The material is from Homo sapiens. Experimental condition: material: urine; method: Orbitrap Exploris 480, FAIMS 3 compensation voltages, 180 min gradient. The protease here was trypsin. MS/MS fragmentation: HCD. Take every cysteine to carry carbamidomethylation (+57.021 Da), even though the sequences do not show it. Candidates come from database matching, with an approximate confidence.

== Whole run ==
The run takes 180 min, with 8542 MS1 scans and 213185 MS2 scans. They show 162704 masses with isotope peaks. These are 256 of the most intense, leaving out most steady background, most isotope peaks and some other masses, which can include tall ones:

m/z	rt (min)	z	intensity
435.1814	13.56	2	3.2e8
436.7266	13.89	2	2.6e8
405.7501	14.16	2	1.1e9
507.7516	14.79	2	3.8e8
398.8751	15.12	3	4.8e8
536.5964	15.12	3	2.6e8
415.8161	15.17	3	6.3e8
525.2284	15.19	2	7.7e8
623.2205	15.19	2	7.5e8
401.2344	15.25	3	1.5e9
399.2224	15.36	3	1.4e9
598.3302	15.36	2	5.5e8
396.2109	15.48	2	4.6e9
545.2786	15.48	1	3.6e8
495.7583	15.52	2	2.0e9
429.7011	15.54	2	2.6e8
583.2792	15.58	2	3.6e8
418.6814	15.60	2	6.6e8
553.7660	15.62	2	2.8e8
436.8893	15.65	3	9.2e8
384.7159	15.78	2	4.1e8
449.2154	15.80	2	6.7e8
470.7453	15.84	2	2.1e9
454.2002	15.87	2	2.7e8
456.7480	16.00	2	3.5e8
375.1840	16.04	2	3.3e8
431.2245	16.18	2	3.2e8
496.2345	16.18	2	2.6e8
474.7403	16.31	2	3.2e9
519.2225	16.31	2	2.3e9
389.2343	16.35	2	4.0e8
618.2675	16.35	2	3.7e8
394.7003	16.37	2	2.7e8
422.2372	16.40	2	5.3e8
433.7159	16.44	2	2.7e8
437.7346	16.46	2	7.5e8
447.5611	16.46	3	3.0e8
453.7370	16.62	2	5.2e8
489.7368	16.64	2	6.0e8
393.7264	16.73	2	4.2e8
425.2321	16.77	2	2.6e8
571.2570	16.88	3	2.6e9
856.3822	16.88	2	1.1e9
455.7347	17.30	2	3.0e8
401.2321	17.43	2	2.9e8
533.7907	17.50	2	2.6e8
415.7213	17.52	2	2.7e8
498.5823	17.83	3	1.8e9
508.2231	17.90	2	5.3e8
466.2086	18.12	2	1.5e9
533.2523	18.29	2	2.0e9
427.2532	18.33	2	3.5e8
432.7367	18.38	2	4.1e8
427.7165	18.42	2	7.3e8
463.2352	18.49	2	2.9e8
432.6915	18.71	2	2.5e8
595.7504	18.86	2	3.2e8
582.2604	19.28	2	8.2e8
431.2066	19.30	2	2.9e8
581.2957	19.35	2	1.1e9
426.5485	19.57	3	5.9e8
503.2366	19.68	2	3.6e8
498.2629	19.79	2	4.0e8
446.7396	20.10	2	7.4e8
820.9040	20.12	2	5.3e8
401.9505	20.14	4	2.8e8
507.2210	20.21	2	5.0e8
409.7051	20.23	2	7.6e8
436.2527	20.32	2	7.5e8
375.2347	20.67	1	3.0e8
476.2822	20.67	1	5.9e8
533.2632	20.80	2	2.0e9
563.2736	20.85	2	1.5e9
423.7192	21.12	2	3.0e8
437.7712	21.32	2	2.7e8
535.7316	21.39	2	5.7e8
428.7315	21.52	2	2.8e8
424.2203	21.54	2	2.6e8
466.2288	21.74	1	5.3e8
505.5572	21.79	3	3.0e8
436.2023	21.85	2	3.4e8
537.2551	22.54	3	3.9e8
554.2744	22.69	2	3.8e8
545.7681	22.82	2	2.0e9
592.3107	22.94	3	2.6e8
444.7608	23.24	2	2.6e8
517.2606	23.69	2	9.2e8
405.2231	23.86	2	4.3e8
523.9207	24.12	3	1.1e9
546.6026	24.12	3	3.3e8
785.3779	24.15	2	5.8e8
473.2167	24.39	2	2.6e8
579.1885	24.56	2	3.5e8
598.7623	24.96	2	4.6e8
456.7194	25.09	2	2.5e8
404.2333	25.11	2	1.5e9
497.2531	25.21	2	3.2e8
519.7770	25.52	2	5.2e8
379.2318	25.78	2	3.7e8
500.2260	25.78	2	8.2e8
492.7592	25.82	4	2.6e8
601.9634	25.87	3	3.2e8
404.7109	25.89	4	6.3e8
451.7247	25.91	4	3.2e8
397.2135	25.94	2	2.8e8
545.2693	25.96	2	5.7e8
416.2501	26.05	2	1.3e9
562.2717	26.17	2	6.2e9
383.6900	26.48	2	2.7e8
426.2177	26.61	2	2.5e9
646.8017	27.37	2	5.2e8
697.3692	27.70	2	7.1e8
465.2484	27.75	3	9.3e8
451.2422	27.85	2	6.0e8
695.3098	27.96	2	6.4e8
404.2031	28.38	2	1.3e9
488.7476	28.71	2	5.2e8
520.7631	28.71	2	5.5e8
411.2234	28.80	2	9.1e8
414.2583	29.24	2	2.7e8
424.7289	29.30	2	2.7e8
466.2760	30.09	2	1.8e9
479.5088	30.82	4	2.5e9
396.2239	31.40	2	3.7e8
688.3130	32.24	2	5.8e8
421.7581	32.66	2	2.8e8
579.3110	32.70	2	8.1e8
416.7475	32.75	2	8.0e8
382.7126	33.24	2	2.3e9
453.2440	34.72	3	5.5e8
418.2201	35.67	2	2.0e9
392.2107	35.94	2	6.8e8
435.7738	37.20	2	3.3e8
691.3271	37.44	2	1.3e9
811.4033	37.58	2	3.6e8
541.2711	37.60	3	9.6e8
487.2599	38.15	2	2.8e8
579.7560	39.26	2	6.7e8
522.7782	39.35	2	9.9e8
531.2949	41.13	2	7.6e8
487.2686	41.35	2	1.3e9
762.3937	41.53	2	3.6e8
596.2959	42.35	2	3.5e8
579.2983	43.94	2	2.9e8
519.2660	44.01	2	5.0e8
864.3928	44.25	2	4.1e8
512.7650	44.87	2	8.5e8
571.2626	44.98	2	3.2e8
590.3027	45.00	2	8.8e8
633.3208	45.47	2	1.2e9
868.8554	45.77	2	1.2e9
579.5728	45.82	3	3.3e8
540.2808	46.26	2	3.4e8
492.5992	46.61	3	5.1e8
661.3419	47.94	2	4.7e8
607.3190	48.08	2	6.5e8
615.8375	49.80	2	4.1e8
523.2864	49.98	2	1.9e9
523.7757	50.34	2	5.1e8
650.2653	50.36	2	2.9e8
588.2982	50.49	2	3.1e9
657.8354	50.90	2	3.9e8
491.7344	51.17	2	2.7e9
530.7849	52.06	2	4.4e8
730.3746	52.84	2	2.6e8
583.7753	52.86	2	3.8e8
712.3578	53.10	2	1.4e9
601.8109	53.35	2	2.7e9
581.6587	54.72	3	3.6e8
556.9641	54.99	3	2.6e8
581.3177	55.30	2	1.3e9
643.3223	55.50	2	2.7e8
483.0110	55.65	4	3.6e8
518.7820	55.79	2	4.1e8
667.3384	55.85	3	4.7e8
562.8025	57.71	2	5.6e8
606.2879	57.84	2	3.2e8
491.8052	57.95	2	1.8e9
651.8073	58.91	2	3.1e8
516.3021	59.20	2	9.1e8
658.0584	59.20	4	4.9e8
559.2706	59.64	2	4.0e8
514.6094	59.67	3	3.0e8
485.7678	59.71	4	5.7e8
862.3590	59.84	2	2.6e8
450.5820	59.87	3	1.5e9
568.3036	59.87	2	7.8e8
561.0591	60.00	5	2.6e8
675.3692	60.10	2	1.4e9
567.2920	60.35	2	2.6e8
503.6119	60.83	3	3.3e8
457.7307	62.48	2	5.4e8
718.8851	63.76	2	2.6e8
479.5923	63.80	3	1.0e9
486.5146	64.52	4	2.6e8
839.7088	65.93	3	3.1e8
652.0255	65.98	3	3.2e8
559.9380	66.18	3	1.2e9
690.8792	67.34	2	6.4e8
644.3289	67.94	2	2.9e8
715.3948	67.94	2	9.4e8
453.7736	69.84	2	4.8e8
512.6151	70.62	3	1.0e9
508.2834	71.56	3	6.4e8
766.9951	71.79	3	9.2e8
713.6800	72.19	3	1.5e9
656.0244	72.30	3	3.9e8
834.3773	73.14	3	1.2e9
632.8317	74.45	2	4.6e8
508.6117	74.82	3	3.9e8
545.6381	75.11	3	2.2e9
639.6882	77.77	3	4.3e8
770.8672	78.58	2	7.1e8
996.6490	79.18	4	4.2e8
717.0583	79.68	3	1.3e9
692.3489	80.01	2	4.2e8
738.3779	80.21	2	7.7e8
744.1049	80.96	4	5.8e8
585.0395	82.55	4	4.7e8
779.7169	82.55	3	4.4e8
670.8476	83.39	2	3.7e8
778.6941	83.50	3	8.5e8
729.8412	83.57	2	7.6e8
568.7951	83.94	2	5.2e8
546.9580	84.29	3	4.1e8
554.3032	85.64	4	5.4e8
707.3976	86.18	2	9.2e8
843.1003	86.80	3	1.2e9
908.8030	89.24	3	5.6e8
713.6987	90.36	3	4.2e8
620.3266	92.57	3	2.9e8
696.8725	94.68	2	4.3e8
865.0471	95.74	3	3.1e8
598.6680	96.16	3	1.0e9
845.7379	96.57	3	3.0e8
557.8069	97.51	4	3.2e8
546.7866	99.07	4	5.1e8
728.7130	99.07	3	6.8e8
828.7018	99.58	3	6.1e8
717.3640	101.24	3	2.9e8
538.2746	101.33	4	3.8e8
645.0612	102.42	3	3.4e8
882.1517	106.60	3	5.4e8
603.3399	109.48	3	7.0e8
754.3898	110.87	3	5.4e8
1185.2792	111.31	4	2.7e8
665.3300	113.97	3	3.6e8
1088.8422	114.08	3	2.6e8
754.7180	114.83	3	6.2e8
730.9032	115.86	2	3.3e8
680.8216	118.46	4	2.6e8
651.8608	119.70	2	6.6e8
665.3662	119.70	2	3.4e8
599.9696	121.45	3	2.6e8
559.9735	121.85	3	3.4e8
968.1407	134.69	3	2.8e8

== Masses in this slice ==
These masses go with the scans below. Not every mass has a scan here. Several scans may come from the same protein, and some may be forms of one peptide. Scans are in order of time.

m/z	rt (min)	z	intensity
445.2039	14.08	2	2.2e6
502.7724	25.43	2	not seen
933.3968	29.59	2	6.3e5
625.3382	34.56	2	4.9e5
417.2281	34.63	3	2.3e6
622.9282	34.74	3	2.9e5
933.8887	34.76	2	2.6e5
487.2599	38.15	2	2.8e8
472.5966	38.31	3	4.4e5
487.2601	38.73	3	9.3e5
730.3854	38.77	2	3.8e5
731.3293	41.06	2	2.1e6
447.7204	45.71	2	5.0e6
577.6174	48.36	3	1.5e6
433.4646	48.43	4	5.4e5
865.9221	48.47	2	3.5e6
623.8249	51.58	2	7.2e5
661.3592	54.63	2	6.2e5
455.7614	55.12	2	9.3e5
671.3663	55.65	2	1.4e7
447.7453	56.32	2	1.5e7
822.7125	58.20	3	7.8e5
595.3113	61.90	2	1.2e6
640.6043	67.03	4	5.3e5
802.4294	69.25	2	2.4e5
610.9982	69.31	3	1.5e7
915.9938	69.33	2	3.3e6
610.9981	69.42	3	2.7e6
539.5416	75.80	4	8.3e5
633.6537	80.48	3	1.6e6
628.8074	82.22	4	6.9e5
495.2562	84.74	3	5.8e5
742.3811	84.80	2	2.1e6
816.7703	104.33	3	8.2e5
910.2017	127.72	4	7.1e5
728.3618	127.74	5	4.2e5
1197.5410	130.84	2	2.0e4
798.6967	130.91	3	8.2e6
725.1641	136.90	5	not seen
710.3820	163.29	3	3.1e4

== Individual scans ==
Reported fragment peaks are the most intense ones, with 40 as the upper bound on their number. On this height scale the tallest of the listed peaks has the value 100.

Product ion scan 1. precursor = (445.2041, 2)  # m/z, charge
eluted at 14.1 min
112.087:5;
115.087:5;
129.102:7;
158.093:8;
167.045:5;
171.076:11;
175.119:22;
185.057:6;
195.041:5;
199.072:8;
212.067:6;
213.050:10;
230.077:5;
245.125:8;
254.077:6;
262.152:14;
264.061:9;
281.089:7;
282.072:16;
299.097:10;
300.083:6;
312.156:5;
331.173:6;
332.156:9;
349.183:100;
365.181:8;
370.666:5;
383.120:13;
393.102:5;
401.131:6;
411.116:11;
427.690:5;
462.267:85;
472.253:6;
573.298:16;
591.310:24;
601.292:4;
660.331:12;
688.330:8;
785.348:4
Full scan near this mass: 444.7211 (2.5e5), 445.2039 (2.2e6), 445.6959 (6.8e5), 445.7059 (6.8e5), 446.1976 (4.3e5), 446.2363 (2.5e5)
Possible identities:
1. NN[Ammonia-loss]SEISSR: speculative
2. N[Ammonia-loss]NSEISSR: speculative
Localization is not certain.
Annotation for the leading candidate:
m/z 175.12: y1
m/z 262.15: y2
m/z 349.18: y3
m/z 462.27: y4
m/z 591.31: y5
m/z 212.07: b2
m/z 299.10: b3
m/z 158.09: y1-NH3
m/z 245.13: y2-NH3
m/z 331.17: y3-H2O
m/z 332.16: y3-NH3
m/z 573.30: y5-H2O
m/z 660.33: y6-H2O
m/z 195.04: b2-NH3
m/z 281.09: b3-H2O
m/z 282.07: b3-NH3
m/z 411.12: b4-NH3
m/z 167.05: int. N[Ammonia-loss]S-H2O
m/z 185.06: int. N[Ammonia-loss]S
m/z 112.09: R-NH3 immonium

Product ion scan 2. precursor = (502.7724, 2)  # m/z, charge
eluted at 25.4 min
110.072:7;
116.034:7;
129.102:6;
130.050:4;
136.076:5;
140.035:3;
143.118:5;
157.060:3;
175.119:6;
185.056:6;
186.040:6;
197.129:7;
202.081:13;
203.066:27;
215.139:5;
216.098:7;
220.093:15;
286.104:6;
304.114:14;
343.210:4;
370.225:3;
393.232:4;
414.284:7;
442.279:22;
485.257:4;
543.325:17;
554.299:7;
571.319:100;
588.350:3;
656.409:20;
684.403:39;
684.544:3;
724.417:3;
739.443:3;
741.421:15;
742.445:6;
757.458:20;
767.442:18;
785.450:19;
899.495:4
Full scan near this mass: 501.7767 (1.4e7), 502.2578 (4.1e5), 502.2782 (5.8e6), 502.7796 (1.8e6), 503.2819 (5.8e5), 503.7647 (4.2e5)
Possible identities:
1. RVSVELTNS: firm
Source protein: Junction plakoglobin (JUP, P14923)
Annotation:
m/z 220.09: y2
m/z 343.21: b3
m/z 442.28: b4
m/z 571.32: b5
m/z 684.40: b6
m/z 785.45: b7
m/z 393.23: b7^2
m/z 899.50: b8
m/z 202.08: y2-H2O
m/z 203.07: y2-NH3
m/z 304.11: y3-NH3
m/z 554.30: b5-NH3
m/z 767.44: b7-H2O
m/z 414.28: a4
m/z 543.33: a5
m/z 656.41: a6
m/z 757.46: a7
m/z 197.13: int. LT-H2O
m/z 215.14: int. LT
m/z 216.10: int. TN

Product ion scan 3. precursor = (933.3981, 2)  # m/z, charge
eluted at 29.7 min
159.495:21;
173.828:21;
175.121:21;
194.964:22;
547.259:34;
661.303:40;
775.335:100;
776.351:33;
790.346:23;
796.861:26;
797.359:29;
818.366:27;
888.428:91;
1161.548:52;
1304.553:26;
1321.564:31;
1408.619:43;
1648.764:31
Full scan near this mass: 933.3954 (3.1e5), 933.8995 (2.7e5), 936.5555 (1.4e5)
Possible identities:
1. GDTPSSCCIINNSNGNR: firm
Source protein: Ketohexokinase (KHK, P50053)
Annotation:
m/z 175.12: y1
m/z 547.26: y5
m/z 661.30: y6
m/z 775.34: y7
m/z 888.43: y8
m/z 1161.55: y10
m/z 1321.56: y11
m/z 1408.62: y12
m/z 796.86: y14^2
m/z 1304.55: y11-NH3
m/z 797.36: y14^2 13C

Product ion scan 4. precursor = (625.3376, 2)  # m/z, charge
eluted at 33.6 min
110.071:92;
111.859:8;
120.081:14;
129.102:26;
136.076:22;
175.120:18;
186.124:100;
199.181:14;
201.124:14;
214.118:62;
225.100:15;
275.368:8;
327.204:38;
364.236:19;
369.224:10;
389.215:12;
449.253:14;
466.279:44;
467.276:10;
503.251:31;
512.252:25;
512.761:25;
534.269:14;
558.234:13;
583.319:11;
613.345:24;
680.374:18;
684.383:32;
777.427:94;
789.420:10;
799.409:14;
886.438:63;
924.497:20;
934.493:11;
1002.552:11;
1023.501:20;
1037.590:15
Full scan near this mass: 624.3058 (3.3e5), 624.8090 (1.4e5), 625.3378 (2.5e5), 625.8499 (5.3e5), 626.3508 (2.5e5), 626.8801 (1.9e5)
Possible identities:
1. LLHSDAFPPPR: firm
Source protein: Ketohexokinase (KHK, P50053)
Annotation:
m/z 175.12: y1
m/z 369.22: y3
m/z 466.28: y4
m/z 613.35: y5
m/z 684.38: y6
m/z 799.41: y7
m/z 886.44: y8
m/z 1023.50: y9
m/z 512.25: y9^2
m/z 364.24: b3
m/z 449.25: y4-NH3
m/z 503.25: y9-H2O^2
m/z 199.18: a2
m/z 225.10: int. HS
m/z 110.07: H immonium
m/z 120.08: F immonium

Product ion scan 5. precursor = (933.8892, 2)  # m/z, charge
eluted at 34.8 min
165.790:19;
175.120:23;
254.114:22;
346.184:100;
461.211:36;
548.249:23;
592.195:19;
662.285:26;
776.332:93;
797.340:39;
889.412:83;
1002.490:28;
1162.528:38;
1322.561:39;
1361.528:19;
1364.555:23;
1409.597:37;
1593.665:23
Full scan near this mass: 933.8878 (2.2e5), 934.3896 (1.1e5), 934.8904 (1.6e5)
Against scan 3, this peptide measures about 0.98 Da heavier. Recurring here: scan 3's y1. Shifted by that mass: scan 3's y5 to 548.25, y6 to 662.29, y7 to 776.33, y8 to 889.41, y10 to 1162.53.
Possible identities:
1. GDTPSSCCIINNSN[Deamidated]GNR: good
Source protein: Ketohexokinase (KHK, P50053)
Annotation:
m/z 175.12: y1
m/z 346.18: y3
m/z 461.21: y4
m/z 548.25: y5
m/z 662.29: y6
m/z 776.33: y7
m/z 889.41: y8
m/z 1002.49: y9
m/z 1162.53: y10
m/z 1322.56: y11
m/z 1409.60: y12
m/z 1593.67: y14
m/z 797.34: y14^2

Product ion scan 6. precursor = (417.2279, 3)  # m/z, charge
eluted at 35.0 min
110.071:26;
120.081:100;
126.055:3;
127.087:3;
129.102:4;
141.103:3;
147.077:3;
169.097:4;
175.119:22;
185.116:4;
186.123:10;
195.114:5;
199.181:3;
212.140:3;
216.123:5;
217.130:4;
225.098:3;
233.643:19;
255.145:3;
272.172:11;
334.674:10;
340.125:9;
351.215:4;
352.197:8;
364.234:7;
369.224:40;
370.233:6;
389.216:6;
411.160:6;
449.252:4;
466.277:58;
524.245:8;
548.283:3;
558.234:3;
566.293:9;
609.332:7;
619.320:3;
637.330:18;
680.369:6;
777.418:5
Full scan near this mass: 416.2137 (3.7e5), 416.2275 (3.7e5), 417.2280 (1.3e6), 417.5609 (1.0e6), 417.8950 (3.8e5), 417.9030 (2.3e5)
Same neutral mass as scan 4, in a different charge state. Shared peaks include scan 4's b3, y1, y3 and y4.
Possible identities:
1. LLHSDAFPPPR: firm
Source protein: Ketohexokinase (KHK, P50053)
Annotation:
m/z 175.12: y1
m/z 272.17: y2
m/z 369.22: y3
m/z 185.12: y3^2
m/z 466.28: y4
m/z 233.64: y4^2
m/z 364.23: b3
m/z 566.29: b5
m/z 637.33: b6
m/z 255.15: y2-NH3
m/z 351.22: y3-H2O
m/z 352.20: y3-NH3
m/z 449.25: y4-NH3
m/z 217.13: b4-H2O^2
m/z 548.28: b5-H2O
m/z 619.32: b6-H2O
m/z 199.18: a2
m/z 609.33: a6
m/z 195.11: int. PP
m/z 225.10: int. HS
m/z 340.13: int. HSD
m/z 411.16: int. HSDA
m/z 110.07: H immonium
m/z 120.08: F immonium

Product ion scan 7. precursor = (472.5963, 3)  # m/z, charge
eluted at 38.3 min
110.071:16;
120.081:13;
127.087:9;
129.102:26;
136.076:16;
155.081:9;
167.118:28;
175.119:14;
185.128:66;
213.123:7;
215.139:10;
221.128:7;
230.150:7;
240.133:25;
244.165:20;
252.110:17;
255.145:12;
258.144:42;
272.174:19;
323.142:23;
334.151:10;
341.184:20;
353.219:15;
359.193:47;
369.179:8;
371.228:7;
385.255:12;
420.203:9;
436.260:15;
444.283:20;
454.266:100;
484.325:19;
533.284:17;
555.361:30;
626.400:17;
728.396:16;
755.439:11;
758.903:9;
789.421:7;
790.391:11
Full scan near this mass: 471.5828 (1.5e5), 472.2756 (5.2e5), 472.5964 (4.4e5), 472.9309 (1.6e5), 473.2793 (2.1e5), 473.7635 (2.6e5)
Possible identities:
1. NHAPLQEAAVIPR: firm
Source protein: Junction plakoglobin (JUP, P14923)
Annotation:
m/z 175.12: y1
m/z 272.17: y2
m/z 385.26: y3
m/z 484.33: y4
m/z 555.36: y5
m/z 626.40: y6
m/z 755.44: y7
m/z 252.11: b2
m/z 323.14: b3
m/z 420.20: b4
m/z 533.28: b5
m/z 790.39: b7
m/z 255.15: y2-NH3
m/z 258.14: b5-H2O^2
m/z 110.07: H immonium

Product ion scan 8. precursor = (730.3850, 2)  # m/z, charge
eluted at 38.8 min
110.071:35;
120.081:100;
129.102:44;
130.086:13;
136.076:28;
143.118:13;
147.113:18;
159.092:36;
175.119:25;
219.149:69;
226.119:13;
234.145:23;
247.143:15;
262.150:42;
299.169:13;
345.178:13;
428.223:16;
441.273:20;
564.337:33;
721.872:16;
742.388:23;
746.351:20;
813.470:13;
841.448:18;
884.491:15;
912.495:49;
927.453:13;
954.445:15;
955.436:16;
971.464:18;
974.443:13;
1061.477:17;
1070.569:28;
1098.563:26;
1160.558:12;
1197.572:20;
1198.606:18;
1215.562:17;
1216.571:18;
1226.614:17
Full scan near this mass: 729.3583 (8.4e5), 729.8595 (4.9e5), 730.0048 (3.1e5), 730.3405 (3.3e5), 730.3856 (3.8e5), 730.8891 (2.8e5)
Possible identities:
1. RGVDVSQVAWQSK: firm
Source protein: Ketohexokinase (KHK, P50053)
Annotation:
m/z 147.11: y1
m/z 234.15: y2
m/z 428.22: b4
m/z 742.39: b7
m/z 841.45: b8
m/z 912.50: b9
m/z 1098.56: b10
m/z 1226.61: b11
m/z 129.10: y1-H2O
m/z 130.09: y1-NH3
m/z 345.18: y3-NH3
m/z 884.49: a9
m/z 1070.57: a10
m/z 721.87: parent-NH3^2
m/z 299.17: int. QVA
m/z 159.09: W immonium

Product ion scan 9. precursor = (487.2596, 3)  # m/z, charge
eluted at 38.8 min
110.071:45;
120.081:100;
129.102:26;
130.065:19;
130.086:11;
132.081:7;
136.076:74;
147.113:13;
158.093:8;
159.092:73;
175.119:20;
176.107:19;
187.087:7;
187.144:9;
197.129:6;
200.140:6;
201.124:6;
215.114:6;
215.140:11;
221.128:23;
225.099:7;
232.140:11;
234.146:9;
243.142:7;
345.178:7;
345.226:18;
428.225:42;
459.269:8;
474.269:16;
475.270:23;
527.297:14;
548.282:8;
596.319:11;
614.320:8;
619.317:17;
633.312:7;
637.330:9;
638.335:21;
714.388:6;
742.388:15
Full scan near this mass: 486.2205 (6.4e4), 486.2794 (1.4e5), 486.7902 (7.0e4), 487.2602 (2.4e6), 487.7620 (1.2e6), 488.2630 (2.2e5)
Same neutral mass as scan 8, in a different charge state and at about the same time. Shared peaks include that scan's b4, b7, y1 and y2.
Possible identities:
1. RGVDVSQVAWQSK: firm
Source protein: Ketohexokinase (KHK, P50053)
Annotation:
m/z 147.11: y1
m/z 234.15: y2
m/z 548.28: y4
m/z 619.32: y5
m/z 428.23: b4
m/z 527.30: b5
m/z 614.32: b6
m/z 742.39: b7
m/z 129.10: y1-H2O
m/z 130.09: y1-NH3
m/z 345.18: y3-NH3
m/z 596.32: b6-H2O
m/z 714.39: a7
m/z 159.09: W immonium

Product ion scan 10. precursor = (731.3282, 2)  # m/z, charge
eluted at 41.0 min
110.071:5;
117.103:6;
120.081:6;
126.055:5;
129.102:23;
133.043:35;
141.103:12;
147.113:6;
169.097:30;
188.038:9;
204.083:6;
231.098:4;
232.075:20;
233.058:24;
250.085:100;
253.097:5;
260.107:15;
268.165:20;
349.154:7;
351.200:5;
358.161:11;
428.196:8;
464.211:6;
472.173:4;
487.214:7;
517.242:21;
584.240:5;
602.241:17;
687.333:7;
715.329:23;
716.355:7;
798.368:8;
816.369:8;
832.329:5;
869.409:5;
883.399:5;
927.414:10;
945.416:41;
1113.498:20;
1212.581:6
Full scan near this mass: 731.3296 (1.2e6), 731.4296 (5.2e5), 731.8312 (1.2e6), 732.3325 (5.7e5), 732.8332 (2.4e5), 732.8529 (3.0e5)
Possible identities:
1. AGDKDDITEPAVCA: firm
Source protein: Junction plakoglobin (JUP, P14923)
Annotation:
m/z 250.09: y2
m/z 349.15: y3
m/z 517.24: y5
m/z 487.21: b5
m/z 602.24: b6
m/z 715.33: b7
m/z 358.16: b7^2
m/z 816.37: b8
m/z 945.42: b9
m/z 1113.50: b11
m/z 1212.58: b12
m/z 232.08: y2-H2O
m/z 798.37: b8-H2O
m/z 927.41: b9-H2O
m/z 464.21: b9-H2O^2
m/z 687.33: a7
m/z 141.10: int. PA-CO
m/z 169.10: int. PA
m/z 231.10: int. TE
m/z 260.11: int. VC
m/z 268.17: int. PAV
m/z 428.20: int. PAVC
m/z 133.04: C(cam) immonium

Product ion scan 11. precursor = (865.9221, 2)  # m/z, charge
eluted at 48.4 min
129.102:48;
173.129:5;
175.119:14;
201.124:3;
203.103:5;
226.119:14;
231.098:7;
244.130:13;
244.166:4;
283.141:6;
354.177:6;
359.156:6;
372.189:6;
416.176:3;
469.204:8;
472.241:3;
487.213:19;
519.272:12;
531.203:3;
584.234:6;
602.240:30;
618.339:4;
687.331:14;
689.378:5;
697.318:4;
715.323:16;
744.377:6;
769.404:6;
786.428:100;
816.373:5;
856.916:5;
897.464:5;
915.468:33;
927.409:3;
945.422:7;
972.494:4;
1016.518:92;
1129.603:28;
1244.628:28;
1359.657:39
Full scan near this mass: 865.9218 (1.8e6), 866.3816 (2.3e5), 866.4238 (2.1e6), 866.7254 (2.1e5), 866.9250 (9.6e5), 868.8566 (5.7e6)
Compared with scan 10, the neutral mass is about 269.19 Da heavier. The peaks in common include that scan's b5, b6, b7, b8 and b9. Moved by the same mass: scan 10's y2 to 519.27 (y4 here), y3 to 618.34 (y5 here), y5 to 786.43 (y7 here).
Possible identities:
1. AGDKDDITEPAVCALR: firm
Source protein: Junction plakoglobin (JUP, P14923)
Annotation:
m/z 175.12: y1
m/z 519.27: y4
m/z 618.34: y5
m/z 689.38: y6
m/z 786.43: y7
m/z 915.47: y8
m/z 1016.52: y9
m/z 1129.60: y10
m/z 1244.63: y11
m/z 1359.66: y12
m/z 744.38: y13^2
m/z 372.19: b4
m/z 487.21: b5
m/z 602.24: b6
m/z 715.32: b7
m/z 816.37: b8
m/z 945.42: b9
m/z 769.40: y7-NH3
m/z 897.46: y8-H2O
m/z 354.18: b4-H2O
m/z 469.20: b5-H2O
m/z 584.23: b6-H2O
m/z 697.32: b7-H2O
m/z 927.41: b9-H2O
m/z 687.33: a7
m/z 856.92: parent-H2O^2
m/z 203.10: int. TE-CO
m/z 231.10: int. TE
m/z 244.13: int. DK
m/z 359.16: int. DKD
m/z 416.18: int. GDKD
m/z 472.24: int. KDDI

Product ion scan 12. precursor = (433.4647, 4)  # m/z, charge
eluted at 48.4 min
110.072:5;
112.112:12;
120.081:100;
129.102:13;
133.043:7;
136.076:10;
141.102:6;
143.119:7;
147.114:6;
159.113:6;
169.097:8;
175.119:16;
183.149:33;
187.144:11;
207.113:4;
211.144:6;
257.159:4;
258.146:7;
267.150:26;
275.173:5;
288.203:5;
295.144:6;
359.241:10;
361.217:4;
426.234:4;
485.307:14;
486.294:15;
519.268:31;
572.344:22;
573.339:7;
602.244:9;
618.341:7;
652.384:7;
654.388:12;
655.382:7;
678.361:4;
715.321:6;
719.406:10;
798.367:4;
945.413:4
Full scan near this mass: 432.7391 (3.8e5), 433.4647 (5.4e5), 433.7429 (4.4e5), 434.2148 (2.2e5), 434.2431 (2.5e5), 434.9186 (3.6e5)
Same neutral mass as scan 11, in a different charge state and at about the same time. Recurring here: that scan's b6, b7, b9, y1, y4 and y5.
Possible identities:
1. AGDKDDITEPAVCALR: firm
Source protein: Junction plakoglobin (JUP, P14923)
Annotation:
m/z 175.12: y1
m/z 288.20: y2
m/z 359.24: y3
m/z 519.27: y4
m/z 618.34: y5
m/z 602.24: b6
m/z 715.32: b7
m/z 945.41: b9
m/z 798.37: b8-H2O
m/z 133.04: C(cam) immonium

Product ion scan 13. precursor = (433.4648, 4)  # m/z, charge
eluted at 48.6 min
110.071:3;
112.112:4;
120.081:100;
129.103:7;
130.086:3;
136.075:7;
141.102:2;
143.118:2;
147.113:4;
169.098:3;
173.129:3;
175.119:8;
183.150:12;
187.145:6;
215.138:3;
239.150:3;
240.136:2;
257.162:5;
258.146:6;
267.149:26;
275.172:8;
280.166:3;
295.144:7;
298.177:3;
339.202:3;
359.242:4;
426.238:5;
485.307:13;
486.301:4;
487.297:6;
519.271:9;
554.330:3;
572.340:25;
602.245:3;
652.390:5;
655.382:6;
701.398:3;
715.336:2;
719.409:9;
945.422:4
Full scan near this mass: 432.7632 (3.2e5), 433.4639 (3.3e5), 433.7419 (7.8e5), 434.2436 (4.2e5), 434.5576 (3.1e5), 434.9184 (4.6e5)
Same precursor as scan 12 and at about the same time. The peaks in common include that scan's b6, b7, b9, y1, y3 and y4.
Possible identities:
1. AGDKDDITEPAVCALR: good
Source protein: Junction plakoglobin (JUP, P14923)
Annotation:
m/z 175.12: y1
m/z 359.24: y3
m/z 519.27: y4
m/z 602.25: b6
m/z 715.34: b7
m/z 945.42: b9

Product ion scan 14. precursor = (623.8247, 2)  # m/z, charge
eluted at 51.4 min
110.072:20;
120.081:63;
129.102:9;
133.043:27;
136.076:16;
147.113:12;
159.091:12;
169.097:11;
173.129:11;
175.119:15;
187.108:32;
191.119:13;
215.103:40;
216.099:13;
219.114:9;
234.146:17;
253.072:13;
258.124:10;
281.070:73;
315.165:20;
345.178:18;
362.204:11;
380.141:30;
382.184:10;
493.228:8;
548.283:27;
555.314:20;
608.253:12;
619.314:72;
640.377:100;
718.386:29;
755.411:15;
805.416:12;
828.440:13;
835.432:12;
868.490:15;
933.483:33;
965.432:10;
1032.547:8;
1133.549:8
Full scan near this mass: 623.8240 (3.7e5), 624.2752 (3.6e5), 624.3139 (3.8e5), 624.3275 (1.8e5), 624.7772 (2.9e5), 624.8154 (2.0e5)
Relative to scan 8, the neutral mass is about 213.12 Da lighter. Recurring here: that scan's y1 and y2. Moved by the same mass: scan 8's b4 to 215.10 (b2 here).
Possible identities:
1. VDVSQVAWQSK: firm
Source protein: Ketohexokinase (KHK, P50053)
Annotation:
m/z 147.11: y1
m/z 234.15: y2
m/z 362.20: y3
m/z 548.28: y4
m/z 619.31: y5
m/z 718.39: y6
m/z 933.48: y8
m/z 1032.55: y9
m/z 215.10: b2
m/z 129.10: y1-H2O
m/z 345.18: y3-NH3
m/z 828.44: y7-H2O
m/z 187.11: a2
m/z 315.17: int. VSQ
m/z 159.09: W immonium

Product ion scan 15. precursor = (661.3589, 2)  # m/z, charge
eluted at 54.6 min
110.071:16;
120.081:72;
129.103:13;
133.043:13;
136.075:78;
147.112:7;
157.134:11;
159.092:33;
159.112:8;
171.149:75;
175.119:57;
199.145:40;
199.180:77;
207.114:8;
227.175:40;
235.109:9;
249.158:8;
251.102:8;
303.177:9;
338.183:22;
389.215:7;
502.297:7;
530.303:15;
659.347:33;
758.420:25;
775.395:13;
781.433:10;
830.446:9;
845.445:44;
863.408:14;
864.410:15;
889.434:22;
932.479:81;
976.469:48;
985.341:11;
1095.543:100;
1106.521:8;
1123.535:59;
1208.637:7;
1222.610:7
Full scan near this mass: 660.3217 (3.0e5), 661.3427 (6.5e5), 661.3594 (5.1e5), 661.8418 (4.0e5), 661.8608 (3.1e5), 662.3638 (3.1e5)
Possible identities:
1. LLYSSVENIQR: firm
Source protein: Junction plakoglobin (JUP, P14923)
Annotation:
m/z 175.12: y1
m/z 303.18: y2
m/z 530.30: y4
m/z 659.35: y5
m/z 758.42: y6
m/z 845.45: y7
m/z 932.48: y8
m/z 1095.54: y9
m/z 1208.64: y10
m/z 227.18: b2
m/z 889.43: b8-NH3
m/z 199.18: a2
m/z 251.10: int. YS
m/z 136.08: Y immonium

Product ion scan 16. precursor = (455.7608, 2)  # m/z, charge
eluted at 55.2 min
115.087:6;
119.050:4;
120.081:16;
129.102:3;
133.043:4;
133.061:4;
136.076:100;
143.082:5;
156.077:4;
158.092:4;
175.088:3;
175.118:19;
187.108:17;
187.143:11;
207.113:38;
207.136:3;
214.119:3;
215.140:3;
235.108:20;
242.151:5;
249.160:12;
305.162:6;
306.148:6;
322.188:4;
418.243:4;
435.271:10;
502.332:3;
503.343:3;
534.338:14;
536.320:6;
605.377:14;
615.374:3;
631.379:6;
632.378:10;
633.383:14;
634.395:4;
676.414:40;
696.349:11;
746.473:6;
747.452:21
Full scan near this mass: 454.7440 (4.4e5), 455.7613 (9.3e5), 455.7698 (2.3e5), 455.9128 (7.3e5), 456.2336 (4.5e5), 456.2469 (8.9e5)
Possible identities:
1. YAAAVLFR: firm
Source protein: Junction plakoglobin (JUP, P14923) (or a close relative)
Annotation:
m/z 175.12: y1
m/z 322.19: y2
m/z 435.27: y3
m/z 534.34: y4
m/z 605.38: y5
m/z 676.41: y6
m/z 747.45: y7
m/z 235.11: b2
m/z 306.15: b3
m/z 158.09: y1-NH3
m/z 305.16: y2-NH3
m/z 418.24: y3-NH3
m/z 207.11: a2
m/z 115.09: int. AA-CO
m/z 143.08: int. AA
m/z 214.12: int. AAA
m/z 242.15: int. AAV
m/z 120.08: F immonium
m/z 136.08: Y immonium

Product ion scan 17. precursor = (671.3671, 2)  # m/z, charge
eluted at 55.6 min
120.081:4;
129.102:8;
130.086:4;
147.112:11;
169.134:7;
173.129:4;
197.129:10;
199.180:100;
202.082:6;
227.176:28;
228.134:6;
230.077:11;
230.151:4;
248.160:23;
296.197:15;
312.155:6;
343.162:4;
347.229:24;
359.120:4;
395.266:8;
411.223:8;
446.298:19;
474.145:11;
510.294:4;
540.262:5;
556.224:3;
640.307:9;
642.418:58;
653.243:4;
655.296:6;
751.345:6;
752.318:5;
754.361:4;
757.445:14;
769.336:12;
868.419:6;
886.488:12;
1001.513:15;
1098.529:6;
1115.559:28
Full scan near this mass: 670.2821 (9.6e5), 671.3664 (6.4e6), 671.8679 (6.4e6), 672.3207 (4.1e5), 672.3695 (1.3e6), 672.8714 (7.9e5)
Possible identities:
1. LLNDEDPVVVTK: firm
Source protein: Junction plakoglobin (JUP, P14923)
Annotation:
m/z 147.11: y1
m/z 248.16: y2
m/z 347.23: y3
m/z 446.30: y4
m/z 642.42: y6
m/z 757.45: y7
m/z 886.49: y8
m/z 1001.51: y9
m/z 1115.56: y10
m/z 227.18: b2
m/z 129.10: y1-H2O
m/z 130.09: y1-NH3
m/z 230.15: y2-H2O
m/z 1098.53: y10-NH3
m/z 199.18: a2
m/z 169.13: int. PV-CO
m/z 197.13: int. PV
m/z 202.08: int. ND-CO
m/z 228.13: int. LN
m/z 230.08: int. ND
m/z 296.20: int. PVV
m/z 312.16: int. DPV
m/z 343.16: int. LND
m/z 359.12: int. NDE
m/z 395.27: int. PVVV
m/z 411.22: int. DPVV
m/z 474.15: int. NDED

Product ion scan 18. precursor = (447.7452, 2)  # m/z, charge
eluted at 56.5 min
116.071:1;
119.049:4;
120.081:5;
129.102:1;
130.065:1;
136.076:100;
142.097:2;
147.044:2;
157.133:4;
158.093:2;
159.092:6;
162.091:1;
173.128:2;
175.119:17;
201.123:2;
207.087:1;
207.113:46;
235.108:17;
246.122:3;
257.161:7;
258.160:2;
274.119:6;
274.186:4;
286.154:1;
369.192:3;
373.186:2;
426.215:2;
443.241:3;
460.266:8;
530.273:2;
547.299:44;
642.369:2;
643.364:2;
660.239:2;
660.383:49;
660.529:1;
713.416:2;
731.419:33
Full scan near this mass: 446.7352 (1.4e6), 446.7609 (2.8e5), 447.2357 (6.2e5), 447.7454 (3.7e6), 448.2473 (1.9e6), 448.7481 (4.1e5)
Possible identities:
1. YAISWVR: firm
Source protein: Immunoglobulin heavy variable 1-69D (IGHV1-69D, A0A0B4J2H0) (or a close relative)
Annotation:
m/z 175.12: y1
m/z 274.19: y2
m/z 460.27: y3
m/z 547.30: y4
m/z 660.38: y5
m/z 731.42: y6
m/z 235.11: b2
m/z 158.09: y1-NH3
m/z 257.16: y2-NH3
m/z 443.24: y3-NH3
m/z 530.27: y4-NH3
m/z 642.37: y5-H2O
m/z 713.42: y6-H2O
m/z 207.11: a2
m/z 173.13: int. IS-CO
m/z 201.12: int. IS
m/z 246.12: int. SW-CO
m/z 258.16: int. WV-CO
m/z 274.12: int. SW
m/z 286.15: int. WV
m/z 373.19: int. SWV
m/z 136.08: Y immonium
m/z 159.09: W immonium

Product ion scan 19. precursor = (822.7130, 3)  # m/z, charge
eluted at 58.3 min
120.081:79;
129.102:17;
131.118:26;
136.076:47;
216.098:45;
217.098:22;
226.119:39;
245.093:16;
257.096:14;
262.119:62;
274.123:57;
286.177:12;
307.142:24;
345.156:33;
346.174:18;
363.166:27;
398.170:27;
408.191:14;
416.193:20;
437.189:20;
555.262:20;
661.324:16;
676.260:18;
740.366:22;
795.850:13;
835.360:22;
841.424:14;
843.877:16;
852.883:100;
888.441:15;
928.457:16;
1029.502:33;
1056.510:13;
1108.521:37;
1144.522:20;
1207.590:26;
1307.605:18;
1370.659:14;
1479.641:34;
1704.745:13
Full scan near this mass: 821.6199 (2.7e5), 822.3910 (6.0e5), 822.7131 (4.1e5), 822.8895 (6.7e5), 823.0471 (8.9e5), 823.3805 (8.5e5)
Possible identities:
1. FNAVLTN[Deamidated]PQGDYDTSTGKFTCK isolated at M+1: good
Source protein: Complement C1q subcomponent subunit C (C1QC, P02747)
Annotation:
m/z 307.14: y2
m/z 408.19: y3
m/z 555.26: y4
m/z 740.37: y6
m/z 841.42: y7
m/z 928.46: y8
m/z 1029.50: y9
m/z 1144.52: y10
m/z 1307.61: y11
m/z 1479.64: y13
m/z 1704.75: y15
m/z 852.88: y15^2
m/z 262.12: b2
m/z 129.10: y1-H2O
m/z 795.85: y14-NH3^2
m/z 843.88: y15-H2O^2
m/z 245.09: b2-NH3
m/z 226.12: int. PQ
m/z 398.17: int. N[Deamidated]PQG
m/z 676.26: int. PQGDYD
m/z 120.08: F immonium
m/z 136.08: Y immonium

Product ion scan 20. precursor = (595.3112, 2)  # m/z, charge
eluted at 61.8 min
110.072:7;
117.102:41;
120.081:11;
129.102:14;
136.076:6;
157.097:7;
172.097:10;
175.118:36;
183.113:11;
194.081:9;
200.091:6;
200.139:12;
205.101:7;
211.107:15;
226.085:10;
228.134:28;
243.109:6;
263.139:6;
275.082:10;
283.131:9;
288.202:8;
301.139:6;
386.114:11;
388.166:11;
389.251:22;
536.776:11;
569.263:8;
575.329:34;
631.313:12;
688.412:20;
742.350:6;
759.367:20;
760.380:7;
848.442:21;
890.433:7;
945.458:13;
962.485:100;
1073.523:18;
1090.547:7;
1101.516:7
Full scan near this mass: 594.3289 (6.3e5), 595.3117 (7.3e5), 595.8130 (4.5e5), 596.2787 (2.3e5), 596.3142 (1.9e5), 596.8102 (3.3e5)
Possible identities:
1. VQNCLWTLR: firm
Source protein: Junction plakoglobin (JUP, P14923) (or a close relative)
Annotation:
m/z 175.12: y1
m/z 288.20: y2
m/z 389.25: y3
m/z 575.33: y4
m/z 688.41: y5
m/z 848.44: y6
m/z 962.49: y7
m/z 1090.55: y8
m/z 228.13: b2
m/z 945.46: y7-NH3
m/z 1073.52: y8-NH3
m/z 211.11: b2-NH3
m/z 200.14: a2
m/z 243.11: int. QN
m/z 275.08: int. NC
m/z 388.17: int. NCL

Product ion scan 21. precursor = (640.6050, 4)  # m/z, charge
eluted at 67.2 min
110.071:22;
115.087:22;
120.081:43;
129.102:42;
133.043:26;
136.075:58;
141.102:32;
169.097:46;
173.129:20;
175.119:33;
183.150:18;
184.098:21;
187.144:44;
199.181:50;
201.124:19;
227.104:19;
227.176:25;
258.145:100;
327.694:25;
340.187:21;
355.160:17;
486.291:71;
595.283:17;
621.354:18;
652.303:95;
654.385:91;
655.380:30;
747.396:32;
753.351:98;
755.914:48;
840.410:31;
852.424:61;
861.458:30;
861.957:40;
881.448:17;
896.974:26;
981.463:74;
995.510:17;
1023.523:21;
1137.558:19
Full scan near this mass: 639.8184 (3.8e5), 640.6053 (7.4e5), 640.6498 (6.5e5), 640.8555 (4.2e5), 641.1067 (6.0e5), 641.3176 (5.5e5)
Possible identities: no peptide assigned

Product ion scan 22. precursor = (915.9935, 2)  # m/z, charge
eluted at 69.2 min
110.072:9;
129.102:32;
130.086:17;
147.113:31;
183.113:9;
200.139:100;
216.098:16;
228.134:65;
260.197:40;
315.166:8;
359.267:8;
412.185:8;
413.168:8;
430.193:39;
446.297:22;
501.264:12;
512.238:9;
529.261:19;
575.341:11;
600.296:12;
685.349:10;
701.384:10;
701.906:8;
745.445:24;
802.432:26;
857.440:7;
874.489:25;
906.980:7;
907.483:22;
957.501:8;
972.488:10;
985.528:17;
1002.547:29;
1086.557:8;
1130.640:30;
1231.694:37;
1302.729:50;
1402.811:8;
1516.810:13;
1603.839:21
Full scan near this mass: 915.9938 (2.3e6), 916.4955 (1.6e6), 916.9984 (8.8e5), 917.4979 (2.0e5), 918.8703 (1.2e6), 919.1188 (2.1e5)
Possible identities:
1. NLSDVATKQEGLESVLK: firm
Source protein: Junction plakoglobin (JUP, P14923)
Annotation:
m/z 147.11: y1
m/z 260.20: y2
m/z 359.27: y3
m/z 446.30: y4
m/z 575.34: y5
m/z 745.45: y7
m/z 874.49: y8
m/z 1002.55: y9
m/z 1130.64: y10
m/z 1231.69: y11
m/z 1302.73: y12
m/z 1516.81: y14
m/z 1603.84: y15
m/z 802.43: y15^2
m/z 228.13: b2
m/z 315.17: b3
m/z 430.19: b4
m/z 529.26: b5
m/z 600.30: b6
m/z 957.50: b9
m/z 129.10: y1-H2O
m/z 130.09: y1-NH3
m/z 985.53: y9-NH3
m/z 412.19: b4-H2O
m/z 413.17: b4-NH3
m/z 512.24: b5-NH3
m/z 200.14: a2
m/z 501.26: a5
m/z 906.98: parent-H2O^2
m/z 907.48: parent-NH3^2

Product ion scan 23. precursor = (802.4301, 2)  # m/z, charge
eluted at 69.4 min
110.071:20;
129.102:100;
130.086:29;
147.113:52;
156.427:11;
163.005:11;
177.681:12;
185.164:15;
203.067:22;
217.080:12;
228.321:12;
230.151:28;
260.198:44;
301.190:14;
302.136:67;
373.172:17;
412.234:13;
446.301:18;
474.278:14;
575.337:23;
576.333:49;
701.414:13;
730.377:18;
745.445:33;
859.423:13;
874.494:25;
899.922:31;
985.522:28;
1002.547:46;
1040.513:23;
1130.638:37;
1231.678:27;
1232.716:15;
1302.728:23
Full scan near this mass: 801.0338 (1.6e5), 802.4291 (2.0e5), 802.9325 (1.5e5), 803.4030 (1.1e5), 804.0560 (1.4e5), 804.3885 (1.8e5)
Compared with scan 22, this peptide measures about 227.13 Da lighter. The peaks in common include that scan's y4, y5, y7, y8, y9, y10, y11 and y12. Moved by the same mass: scan 22's b4 to 203.07 (b2 here), b5 to 302.14 (b3 here), b6 to 373.17 (b4 here), b9 to 730.38 (b7 here).
Possible identities:
1. SDVATKQEGLESVLK: firm
Source protein: Junction plakoglobin (JUP, P14923)
Annotation:
m/z 147.11: y1
m/z 260.20: y2
m/z 446.30: y4
m/z 575.34: y5
m/z 745.45: y7
m/z 874.49: y8
m/z 1002.55: y9
m/z 1130.64: y10
m/z 1231.68: y11
m/z 1302.73: y12
m/z 701.41: y13^2
m/z 203.07: b2
m/z 302.14: b3
m/z 373.17: b4
m/z 730.38: b7
m/z 859.42: b8
m/z 129.10: y1-H2O
m/z 130.09: y1-NH3
m/z 985.52: y9-NH3
m/z 217.08: int. ES
m/z 230.15: int. TK
m/z 301.19: int. ATK

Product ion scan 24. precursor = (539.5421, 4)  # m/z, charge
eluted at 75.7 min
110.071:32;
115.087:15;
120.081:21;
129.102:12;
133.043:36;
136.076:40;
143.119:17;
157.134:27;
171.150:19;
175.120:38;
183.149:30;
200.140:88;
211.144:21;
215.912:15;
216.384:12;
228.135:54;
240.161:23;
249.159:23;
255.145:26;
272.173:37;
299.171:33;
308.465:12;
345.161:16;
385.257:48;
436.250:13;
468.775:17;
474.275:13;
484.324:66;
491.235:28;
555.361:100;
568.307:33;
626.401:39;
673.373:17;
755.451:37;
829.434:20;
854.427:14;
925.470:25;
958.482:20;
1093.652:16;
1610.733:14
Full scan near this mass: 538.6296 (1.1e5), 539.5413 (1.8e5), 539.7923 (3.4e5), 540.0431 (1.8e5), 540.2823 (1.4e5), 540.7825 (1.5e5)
Relative to scan 7, the neutral mass is about 739.37 Da heavier. The peaks in common include that scan's y1, y2, y3, y4, y5, y6 and y7.
Possible identities:
1. NLALCPANHAPLQEAAVIPR: firm
Source protein: Junction plakoglobin (JUP, P14923)
Annotation:
m/z 175.12: y1
m/z 272.17: y2
m/z 385.26: y3
m/z 484.32: y4
m/z 555.36: y5
m/z 626.40: y6
m/z 755.45: y7
m/z 1093.65: y10
m/z 228.14: b2
m/z 299.17: b3
m/z 854.43: b8
m/z 255.15: y2-NH3
m/z 200.14: a2
m/z 183.15: int. PL-CO
m/z 211.14: int. PL
m/z 345.16: int. ALC
m/z 491.24: int. PANHA
m/z 110.07: H immonium
m/z 133.04: C(cam) immonium

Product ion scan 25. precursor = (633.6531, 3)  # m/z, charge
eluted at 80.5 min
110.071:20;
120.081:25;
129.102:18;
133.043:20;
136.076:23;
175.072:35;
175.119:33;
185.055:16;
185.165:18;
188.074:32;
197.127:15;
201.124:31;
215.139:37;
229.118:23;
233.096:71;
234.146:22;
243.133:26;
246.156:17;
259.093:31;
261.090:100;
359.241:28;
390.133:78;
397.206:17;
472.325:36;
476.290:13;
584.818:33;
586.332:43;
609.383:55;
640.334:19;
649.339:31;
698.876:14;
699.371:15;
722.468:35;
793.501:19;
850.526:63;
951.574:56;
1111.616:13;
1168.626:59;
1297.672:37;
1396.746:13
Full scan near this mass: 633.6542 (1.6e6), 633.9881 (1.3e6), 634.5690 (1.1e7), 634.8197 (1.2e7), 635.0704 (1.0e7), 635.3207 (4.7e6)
Possible identities:
1. MEEIVEGCTGALHILAR: firm
Source protein: Junction plakoglobin (JUP, P14923) (or a close relative)
Annotation:
m/z 175.12: y1
m/z 246.16: y2
m/z 359.24: y3
m/z 472.33: y4
m/z 609.38: y5
m/z 722.47: y6
m/z 793.50: y7
m/z 850.53: y8
m/z 951.57: y9
m/z 476.29: y9^2
m/z 1168.63: y11
m/z 584.82: y11^2
m/z 1297.67: y12
m/z 649.34: y12^2
m/z 1396.75: y13
m/z 698.88: y13^2
m/z 261.09: b2
m/z 390.13: b3
m/z 640.33: y12-H2O^2
m/z 233.10: a2
m/z 201.12: int. VE-CO
m/z 215.14: int. EI-CO
m/z 229.12: int. VE
m/z 243.13: int. EI
m/z 259.09: int. EE
m/z 110.07: H immonium
m/z 133.04: C(cam) immonium

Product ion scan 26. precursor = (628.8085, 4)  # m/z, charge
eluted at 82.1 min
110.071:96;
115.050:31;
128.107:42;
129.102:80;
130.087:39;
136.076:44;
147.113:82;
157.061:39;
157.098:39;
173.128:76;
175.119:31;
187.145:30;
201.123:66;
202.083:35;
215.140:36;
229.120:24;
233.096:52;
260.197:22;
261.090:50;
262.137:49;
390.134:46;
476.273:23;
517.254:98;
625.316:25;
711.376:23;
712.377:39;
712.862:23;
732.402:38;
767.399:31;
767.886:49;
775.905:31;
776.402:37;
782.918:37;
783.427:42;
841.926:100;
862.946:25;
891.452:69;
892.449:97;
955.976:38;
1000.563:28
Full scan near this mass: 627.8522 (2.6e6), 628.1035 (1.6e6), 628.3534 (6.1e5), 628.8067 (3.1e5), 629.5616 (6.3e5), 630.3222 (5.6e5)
Relative to scan 25, the neutral mass is about 613.27 Da heavier. Recurring here: scan 25's b2, b3 and y1. Moved by the same mass, divided by the ion's charge: that scan's y9^2 to 782.92 (y14^2 here), y11^2 to 891.45 (y16^2 here), y12^2 to 955.98 (y17^2 here).
Possible identities:
1. MEEIVEGCTGALHILARDPMNR: good
Source protein: Junction plakoglobin (JUP, P14923)
Annotation:
m/z 175.12: y1
m/z 517.25: y4
m/z 732.40: y13^2
m/z 782.92: y14^2
m/z 862.95: y15^2
m/z 891.45: y16^2
m/z 955.98: y17^2
m/z 261.09: b2
m/z 390.13: b3
m/z 233.10: a2
m/z 110.07: H immonium

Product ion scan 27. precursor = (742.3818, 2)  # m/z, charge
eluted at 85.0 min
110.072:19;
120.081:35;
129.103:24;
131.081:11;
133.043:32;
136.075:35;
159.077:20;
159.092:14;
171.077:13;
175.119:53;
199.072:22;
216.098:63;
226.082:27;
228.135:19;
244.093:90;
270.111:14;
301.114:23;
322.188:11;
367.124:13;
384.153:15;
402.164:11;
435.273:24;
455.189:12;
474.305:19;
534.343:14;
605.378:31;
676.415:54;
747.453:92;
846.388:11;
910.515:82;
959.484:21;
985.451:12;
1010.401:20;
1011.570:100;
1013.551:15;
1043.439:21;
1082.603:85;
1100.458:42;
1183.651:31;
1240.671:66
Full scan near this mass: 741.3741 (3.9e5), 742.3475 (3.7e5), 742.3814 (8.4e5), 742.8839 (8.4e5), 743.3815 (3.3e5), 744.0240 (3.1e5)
Against scan 16, this peptide measures about 573.24 Da heavier. Shared peaks include that scan's y1, y2, y3, y4, y5, y6 and y7.
Possible identities:
1. NEGTATYAAAVLFR: firm
Source protein: Junction plakoglobin (JUP, P14923)
Annotation:
m/z 175.12: y1
m/z 322.19: y2
m/z 435.27: y3
m/z 534.34: y4
m/z 605.38: y5
m/z 676.42: y6
m/z 747.45: y7
m/z 910.52: y8
m/z 1011.57: y9
m/z 1082.60: y10
m/z 1183.65: y11
m/z 1240.67: y12
m/z 244.09: b2
m/z 301.11: b3
m/z 402.16: b4
m/z 226.08: b2-H2O
m/z 384.15: b4-H2O
m/z 455.19: b5-H2O
m/z 216.10: a2
m/z 131.08: int. GT-CO
m/z 159.08: int. GT
m/z 120.08: F immonium
m/z 136.08: Y immonium

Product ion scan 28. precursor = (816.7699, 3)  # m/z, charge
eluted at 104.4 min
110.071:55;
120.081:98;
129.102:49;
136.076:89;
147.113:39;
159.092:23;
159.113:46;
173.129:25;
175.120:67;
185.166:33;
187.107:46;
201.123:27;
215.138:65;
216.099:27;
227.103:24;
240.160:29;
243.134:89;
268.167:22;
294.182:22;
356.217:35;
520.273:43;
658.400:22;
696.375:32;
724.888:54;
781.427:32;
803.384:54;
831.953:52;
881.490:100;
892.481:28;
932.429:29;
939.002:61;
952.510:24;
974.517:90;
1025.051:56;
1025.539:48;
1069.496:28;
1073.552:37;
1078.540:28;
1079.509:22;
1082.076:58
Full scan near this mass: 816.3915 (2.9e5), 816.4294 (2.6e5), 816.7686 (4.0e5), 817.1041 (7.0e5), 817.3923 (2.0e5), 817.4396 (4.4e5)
Possible identities:
1. VSVNTAN[Deamidated]VTLGPQLMEVTVYRR: firm
Source protein: Transmembrane glycoprotein NMB (GPNMB, Q14956)
Annotation:
m/z 175.12: y1
m/z 696.38: y11^2
m/z 724.89: y12^2
m/z 781.43: y13^2
m/z 831.95: y14^2
m/z 881.49: y15^2
m/z 939.00: y16^2
m/z 974.52: y17^2
m/z 1025.05: y18^2
m/z 1082.08: y19^2
m/z 187.11: b2
m/z 1073.55: y19-NH3^2
m/z 268.17: b3-H2O
m/z 159.11: a2
m/z 173.13: int. VT-CO
m/z 201.12: int. VT
m/z 215.14: int. TL
m/z 216.10: int. NT
m/z 136.08: Y immonium

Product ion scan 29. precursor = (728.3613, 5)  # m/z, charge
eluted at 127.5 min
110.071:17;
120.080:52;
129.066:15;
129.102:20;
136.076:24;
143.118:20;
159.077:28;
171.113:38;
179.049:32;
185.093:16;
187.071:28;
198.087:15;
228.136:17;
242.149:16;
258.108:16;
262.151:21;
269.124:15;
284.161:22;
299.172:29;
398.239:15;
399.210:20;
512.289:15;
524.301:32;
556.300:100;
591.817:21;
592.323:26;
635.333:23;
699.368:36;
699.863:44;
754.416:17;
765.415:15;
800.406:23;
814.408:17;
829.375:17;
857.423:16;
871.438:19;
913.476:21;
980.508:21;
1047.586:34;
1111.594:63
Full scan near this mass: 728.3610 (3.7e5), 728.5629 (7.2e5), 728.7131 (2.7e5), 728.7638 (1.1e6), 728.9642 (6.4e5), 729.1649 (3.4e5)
Possible identities:
1. VAAGVLCELAQDKEAADAIDAEGASAPLM[Oxidation]ELLHSR: good
Source protein: Junction plakoglobin (JUP, P14923)
Annotation:
m/z 262.15: y2
m/z 399.21: y3
m/z 512.29: y4
m/z 754.42: y6
m/z 1111.59: y9
m/z 556.30: y9^2
m/z 591.82: y10^2
m/z 635.33: y11^2
m/z 699.37: y13^2
m/z 171.11: b2
m/z 242.15: b3
m/z 299.17: b4
m/z 398.24: b5
m/z 800.41: b8
m/z 913.48: b9
m/z 871.44: b17^2
m/z 524.30: y9-CH4SO^2
m/z 143.12: a2
m/z 129.07: int. AG
m/z 159.08: int. AS
m/z 187.07: int. AD
m/z 228.14: int. AGV
m/z 258.11: int. AAD
m/z 110.07: H immonium
m/z 592.32: y10^2 13C
m/z 699.86: y13^2 13C

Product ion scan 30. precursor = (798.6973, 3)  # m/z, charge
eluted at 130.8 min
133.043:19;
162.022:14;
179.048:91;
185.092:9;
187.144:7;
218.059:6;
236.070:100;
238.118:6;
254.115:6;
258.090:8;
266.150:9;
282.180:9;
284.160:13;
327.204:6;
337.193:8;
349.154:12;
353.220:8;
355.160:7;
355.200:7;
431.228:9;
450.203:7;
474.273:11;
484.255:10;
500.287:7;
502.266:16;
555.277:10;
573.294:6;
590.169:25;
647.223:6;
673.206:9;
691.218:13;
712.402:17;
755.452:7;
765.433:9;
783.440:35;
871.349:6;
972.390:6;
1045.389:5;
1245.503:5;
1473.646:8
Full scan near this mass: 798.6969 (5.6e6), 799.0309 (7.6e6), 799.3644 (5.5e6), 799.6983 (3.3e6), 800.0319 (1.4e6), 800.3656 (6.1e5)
Possible identities:
1. APSVFPLAPCCGDTPSSTVTLGC: good
Annotation:
m/z 179.05: y1
m/z 236.07: y2
m/z 349.15: y3
m/z 450.20: y4
m/z 355.20: b4
m/z 502.27: b5
m/z 712.40: b7
m/z 783.44: b8
m/z 1473.65: b14
m/z 218.06: y2-H2O
m/z 238.12: b3-H2O
m/z 484.26: b5-H2O
m/z 765.43: b8-H2O
m/z 327.20: a4
m/z 474.27: a5
m/z 185.09: int. PS
m/z 258.09: int. PC
m/z 266.15: int. PSV-H2O
m/z 282.18: int. PLA
m/z 284.16: int. PSV
m/z 431.23: int. PSVF
m/z 590.17: int. PCCGD
m/z 691.22: int. PCCGDT
m/z 133.04: C(cam) immonium

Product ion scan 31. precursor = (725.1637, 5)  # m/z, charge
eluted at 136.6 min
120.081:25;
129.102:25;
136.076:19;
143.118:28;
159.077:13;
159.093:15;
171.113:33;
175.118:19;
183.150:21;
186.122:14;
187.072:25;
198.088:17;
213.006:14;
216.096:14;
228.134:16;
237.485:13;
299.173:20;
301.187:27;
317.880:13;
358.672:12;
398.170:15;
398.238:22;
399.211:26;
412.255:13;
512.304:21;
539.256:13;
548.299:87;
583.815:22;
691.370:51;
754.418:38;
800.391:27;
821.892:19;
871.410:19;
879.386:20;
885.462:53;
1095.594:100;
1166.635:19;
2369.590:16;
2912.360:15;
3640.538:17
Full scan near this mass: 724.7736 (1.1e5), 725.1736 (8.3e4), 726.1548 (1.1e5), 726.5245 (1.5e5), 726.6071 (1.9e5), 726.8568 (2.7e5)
Compared with scan 29, this peptide measures about 15.99 Da lighter. Recurring here: that scan's b2, b4, b5, b8, y3 and y6. Moved by the same mass, divided by the ion's charge: that scan's y9 to 1095.59, y9^2 to 548.30, y10^2 to 583.82, y13^2 to 691.37.
Possible identities:
1. VAAGVLCELAQDKEAADAIDAEGASAPLMELLHSR: good
Source protein: Junction plakoglobin (JUP, P14923)
Annotation:
m/z 175.12: y1
m/z 399.21: y3
m/z 512.30: y4
m/z 754.42: y6
m/z 885.46: y7
m/z 1095.59: y9
m/z 548.30: y9^2
m/z 1166.64: y10
m/z 583.82: y10^2
m/z 691.37: y13^2
m/z 171.11: b2
m/z 299.17: b4
m/z 398.24: b5
m/z 800.39: b8
m/z 871.41: b17^2
m/z 143.12: a2
m/z 159.08: int. AS
m/z 187.07: int. AD
m/z 198.09: int. GAS-H2O
m/z 216.10: int. GAS
m/z 228.13: int. AGV

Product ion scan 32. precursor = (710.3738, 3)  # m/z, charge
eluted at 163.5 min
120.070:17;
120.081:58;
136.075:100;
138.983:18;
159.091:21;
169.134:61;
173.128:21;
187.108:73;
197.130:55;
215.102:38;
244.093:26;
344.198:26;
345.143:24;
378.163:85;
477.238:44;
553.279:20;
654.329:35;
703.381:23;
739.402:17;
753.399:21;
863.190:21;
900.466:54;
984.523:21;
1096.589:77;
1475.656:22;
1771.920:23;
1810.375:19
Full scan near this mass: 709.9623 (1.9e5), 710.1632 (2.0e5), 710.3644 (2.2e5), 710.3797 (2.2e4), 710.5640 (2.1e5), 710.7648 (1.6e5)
Possible identities:
1. DVYVVTDQIPVFVTMFQK: good
Source protein: Transmembrane glycoprotein NMB (GPNMB, Q14956)
Annotation:
m/z 553.28: y4
m/z 654.33: y5
m/z 753.40: y6
m/z 900.47: y7
m/z 1096.59: y9
m/z 215.10: b2
m/z 378.16: b3
m/z 477.24: b4
m/z 187.11: a2
m/z 169.13: int. PV-CO
m/z 197.13: int. PV
m/z 244.09: int. DQ
m/z 344.20: int. PVF
m/z 345.14: int. TDQ
m/z 120.08: F immonium
m/z 136.08: Y immonium

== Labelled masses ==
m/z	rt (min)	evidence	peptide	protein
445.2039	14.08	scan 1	NN[Ammonia-loss]SEISSR (only a guess)	-
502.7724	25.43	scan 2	RVSVELTNS	JUP
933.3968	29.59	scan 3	GDTPSSCCIINNSNGNR	KHK
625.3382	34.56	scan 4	LLHSDAFPPPR	KHK
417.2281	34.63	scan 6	LLHSDAFPPPR	KHK
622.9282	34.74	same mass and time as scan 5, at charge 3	GDTPSSCCIINNSN[Deamidated]GNR	KHK
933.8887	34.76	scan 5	GDTPSSCCIINNSN[Deamidated]GNR	KHK
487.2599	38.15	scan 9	RGVDVSQVAWQSK	KHK
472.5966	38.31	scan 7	NHAPLQEAAVIPR	JUP
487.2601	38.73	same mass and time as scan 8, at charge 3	RGVDVSQVAWQSK	KHK
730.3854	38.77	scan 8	RGVDVSQVAWQSK	KHK
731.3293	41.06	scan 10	AGDKDDITEPAVCA	JUP
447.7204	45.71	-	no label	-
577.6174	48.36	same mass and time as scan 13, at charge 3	AGDKDDITEPAVCALR	JUP
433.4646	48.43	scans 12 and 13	AGDKDDITEPAVCALR	JUP
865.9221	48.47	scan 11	AGDKDDITEPAVCALR	JUP
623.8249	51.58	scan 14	VDVSQVAWQSK	KHK
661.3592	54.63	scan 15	LLYSSVENIQR	JUP
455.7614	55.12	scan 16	YAAAVLFR	JUP (or a close relative)
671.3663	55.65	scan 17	LLNDEDPVVVTK	JUP
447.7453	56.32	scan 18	YAISWVR	IGHV1-69D (or a close relative)
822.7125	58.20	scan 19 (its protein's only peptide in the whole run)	FNAVLTN[Deamidated]PQGDYDTSTGKFTCK isolated at M+1	C1QC (rests on one peptide)
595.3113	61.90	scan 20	VQNCLWTLR	JUP (or a close relative)
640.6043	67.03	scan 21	no label	-
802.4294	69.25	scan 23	SDVATKQEGLESVLK	JUP
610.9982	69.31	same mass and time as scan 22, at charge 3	NLSDVATKQEGLESVLK	JUP
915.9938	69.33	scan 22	NLSDVATKQEGLESVLK	JUP
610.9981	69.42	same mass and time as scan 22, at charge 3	NLSDVATKQEGLESVLK	JUP
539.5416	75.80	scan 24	NLALCPANHAPLQEAAVIPR	JUP
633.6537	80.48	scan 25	MEEIVEGCTGALHILAR	JUP (or a close relative)
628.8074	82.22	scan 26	MEEIVEGCTGALHILARDPMNR	JUP
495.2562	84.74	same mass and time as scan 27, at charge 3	NEGTATYAAAVLFR	JUP
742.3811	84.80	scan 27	NEGTATYAAAVLFR	JUP
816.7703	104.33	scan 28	VSVNTAN[Deamidated]VTLGPQLMEVTVYRR	GPNMB
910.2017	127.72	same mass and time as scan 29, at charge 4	VAAGVLCELAQDKEAADAIDAEGASAPLM[Oxidation]ELLHSR	JUP
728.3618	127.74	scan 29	VAAGVLCELAQDKEAADAIDAEGASAPLM[Oxidation]ELLHSR	JUP
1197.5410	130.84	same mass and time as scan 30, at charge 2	APSVFPLAPCCGDTPSSTVTLGC	-
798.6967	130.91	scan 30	APSVFPLAPCCGDTPSSTVTLGC	-
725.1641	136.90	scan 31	VAAGVLCELAQDKEAADAIDAEGASAPLMELLHSR	JUP
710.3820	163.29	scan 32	DVYVVTDQIPVFVTMFQK	GPNMB

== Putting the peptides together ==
- Scans 2, 7, 10, 11, 12, 13, 15, 16, 17, 20, 22, 23, 24, 25, 26, 27, 29 and 31: 15 peptides of Junction plakoglobin (JUP, P14923). These scans cover residues 150-161, 369-394, 445-460, 507-526, 556-577, 592-651 and 663-671 of its 745 residues. 3 of the peptides could also come from a close relative.
- Scans 3, 4, 5, 6, 8, 9 and 14: 4 peptides of Ketohexokinase (KHK, P50053). These scans cover residues 79-108 and 239-249 of its 298 residues.
- Scans 28 and 32: 2 peptides of Transmembrane glycoprotein NMB (GPNMB, Q14956). These scans cover residues 194-215 and 228-245 of its 572 residues.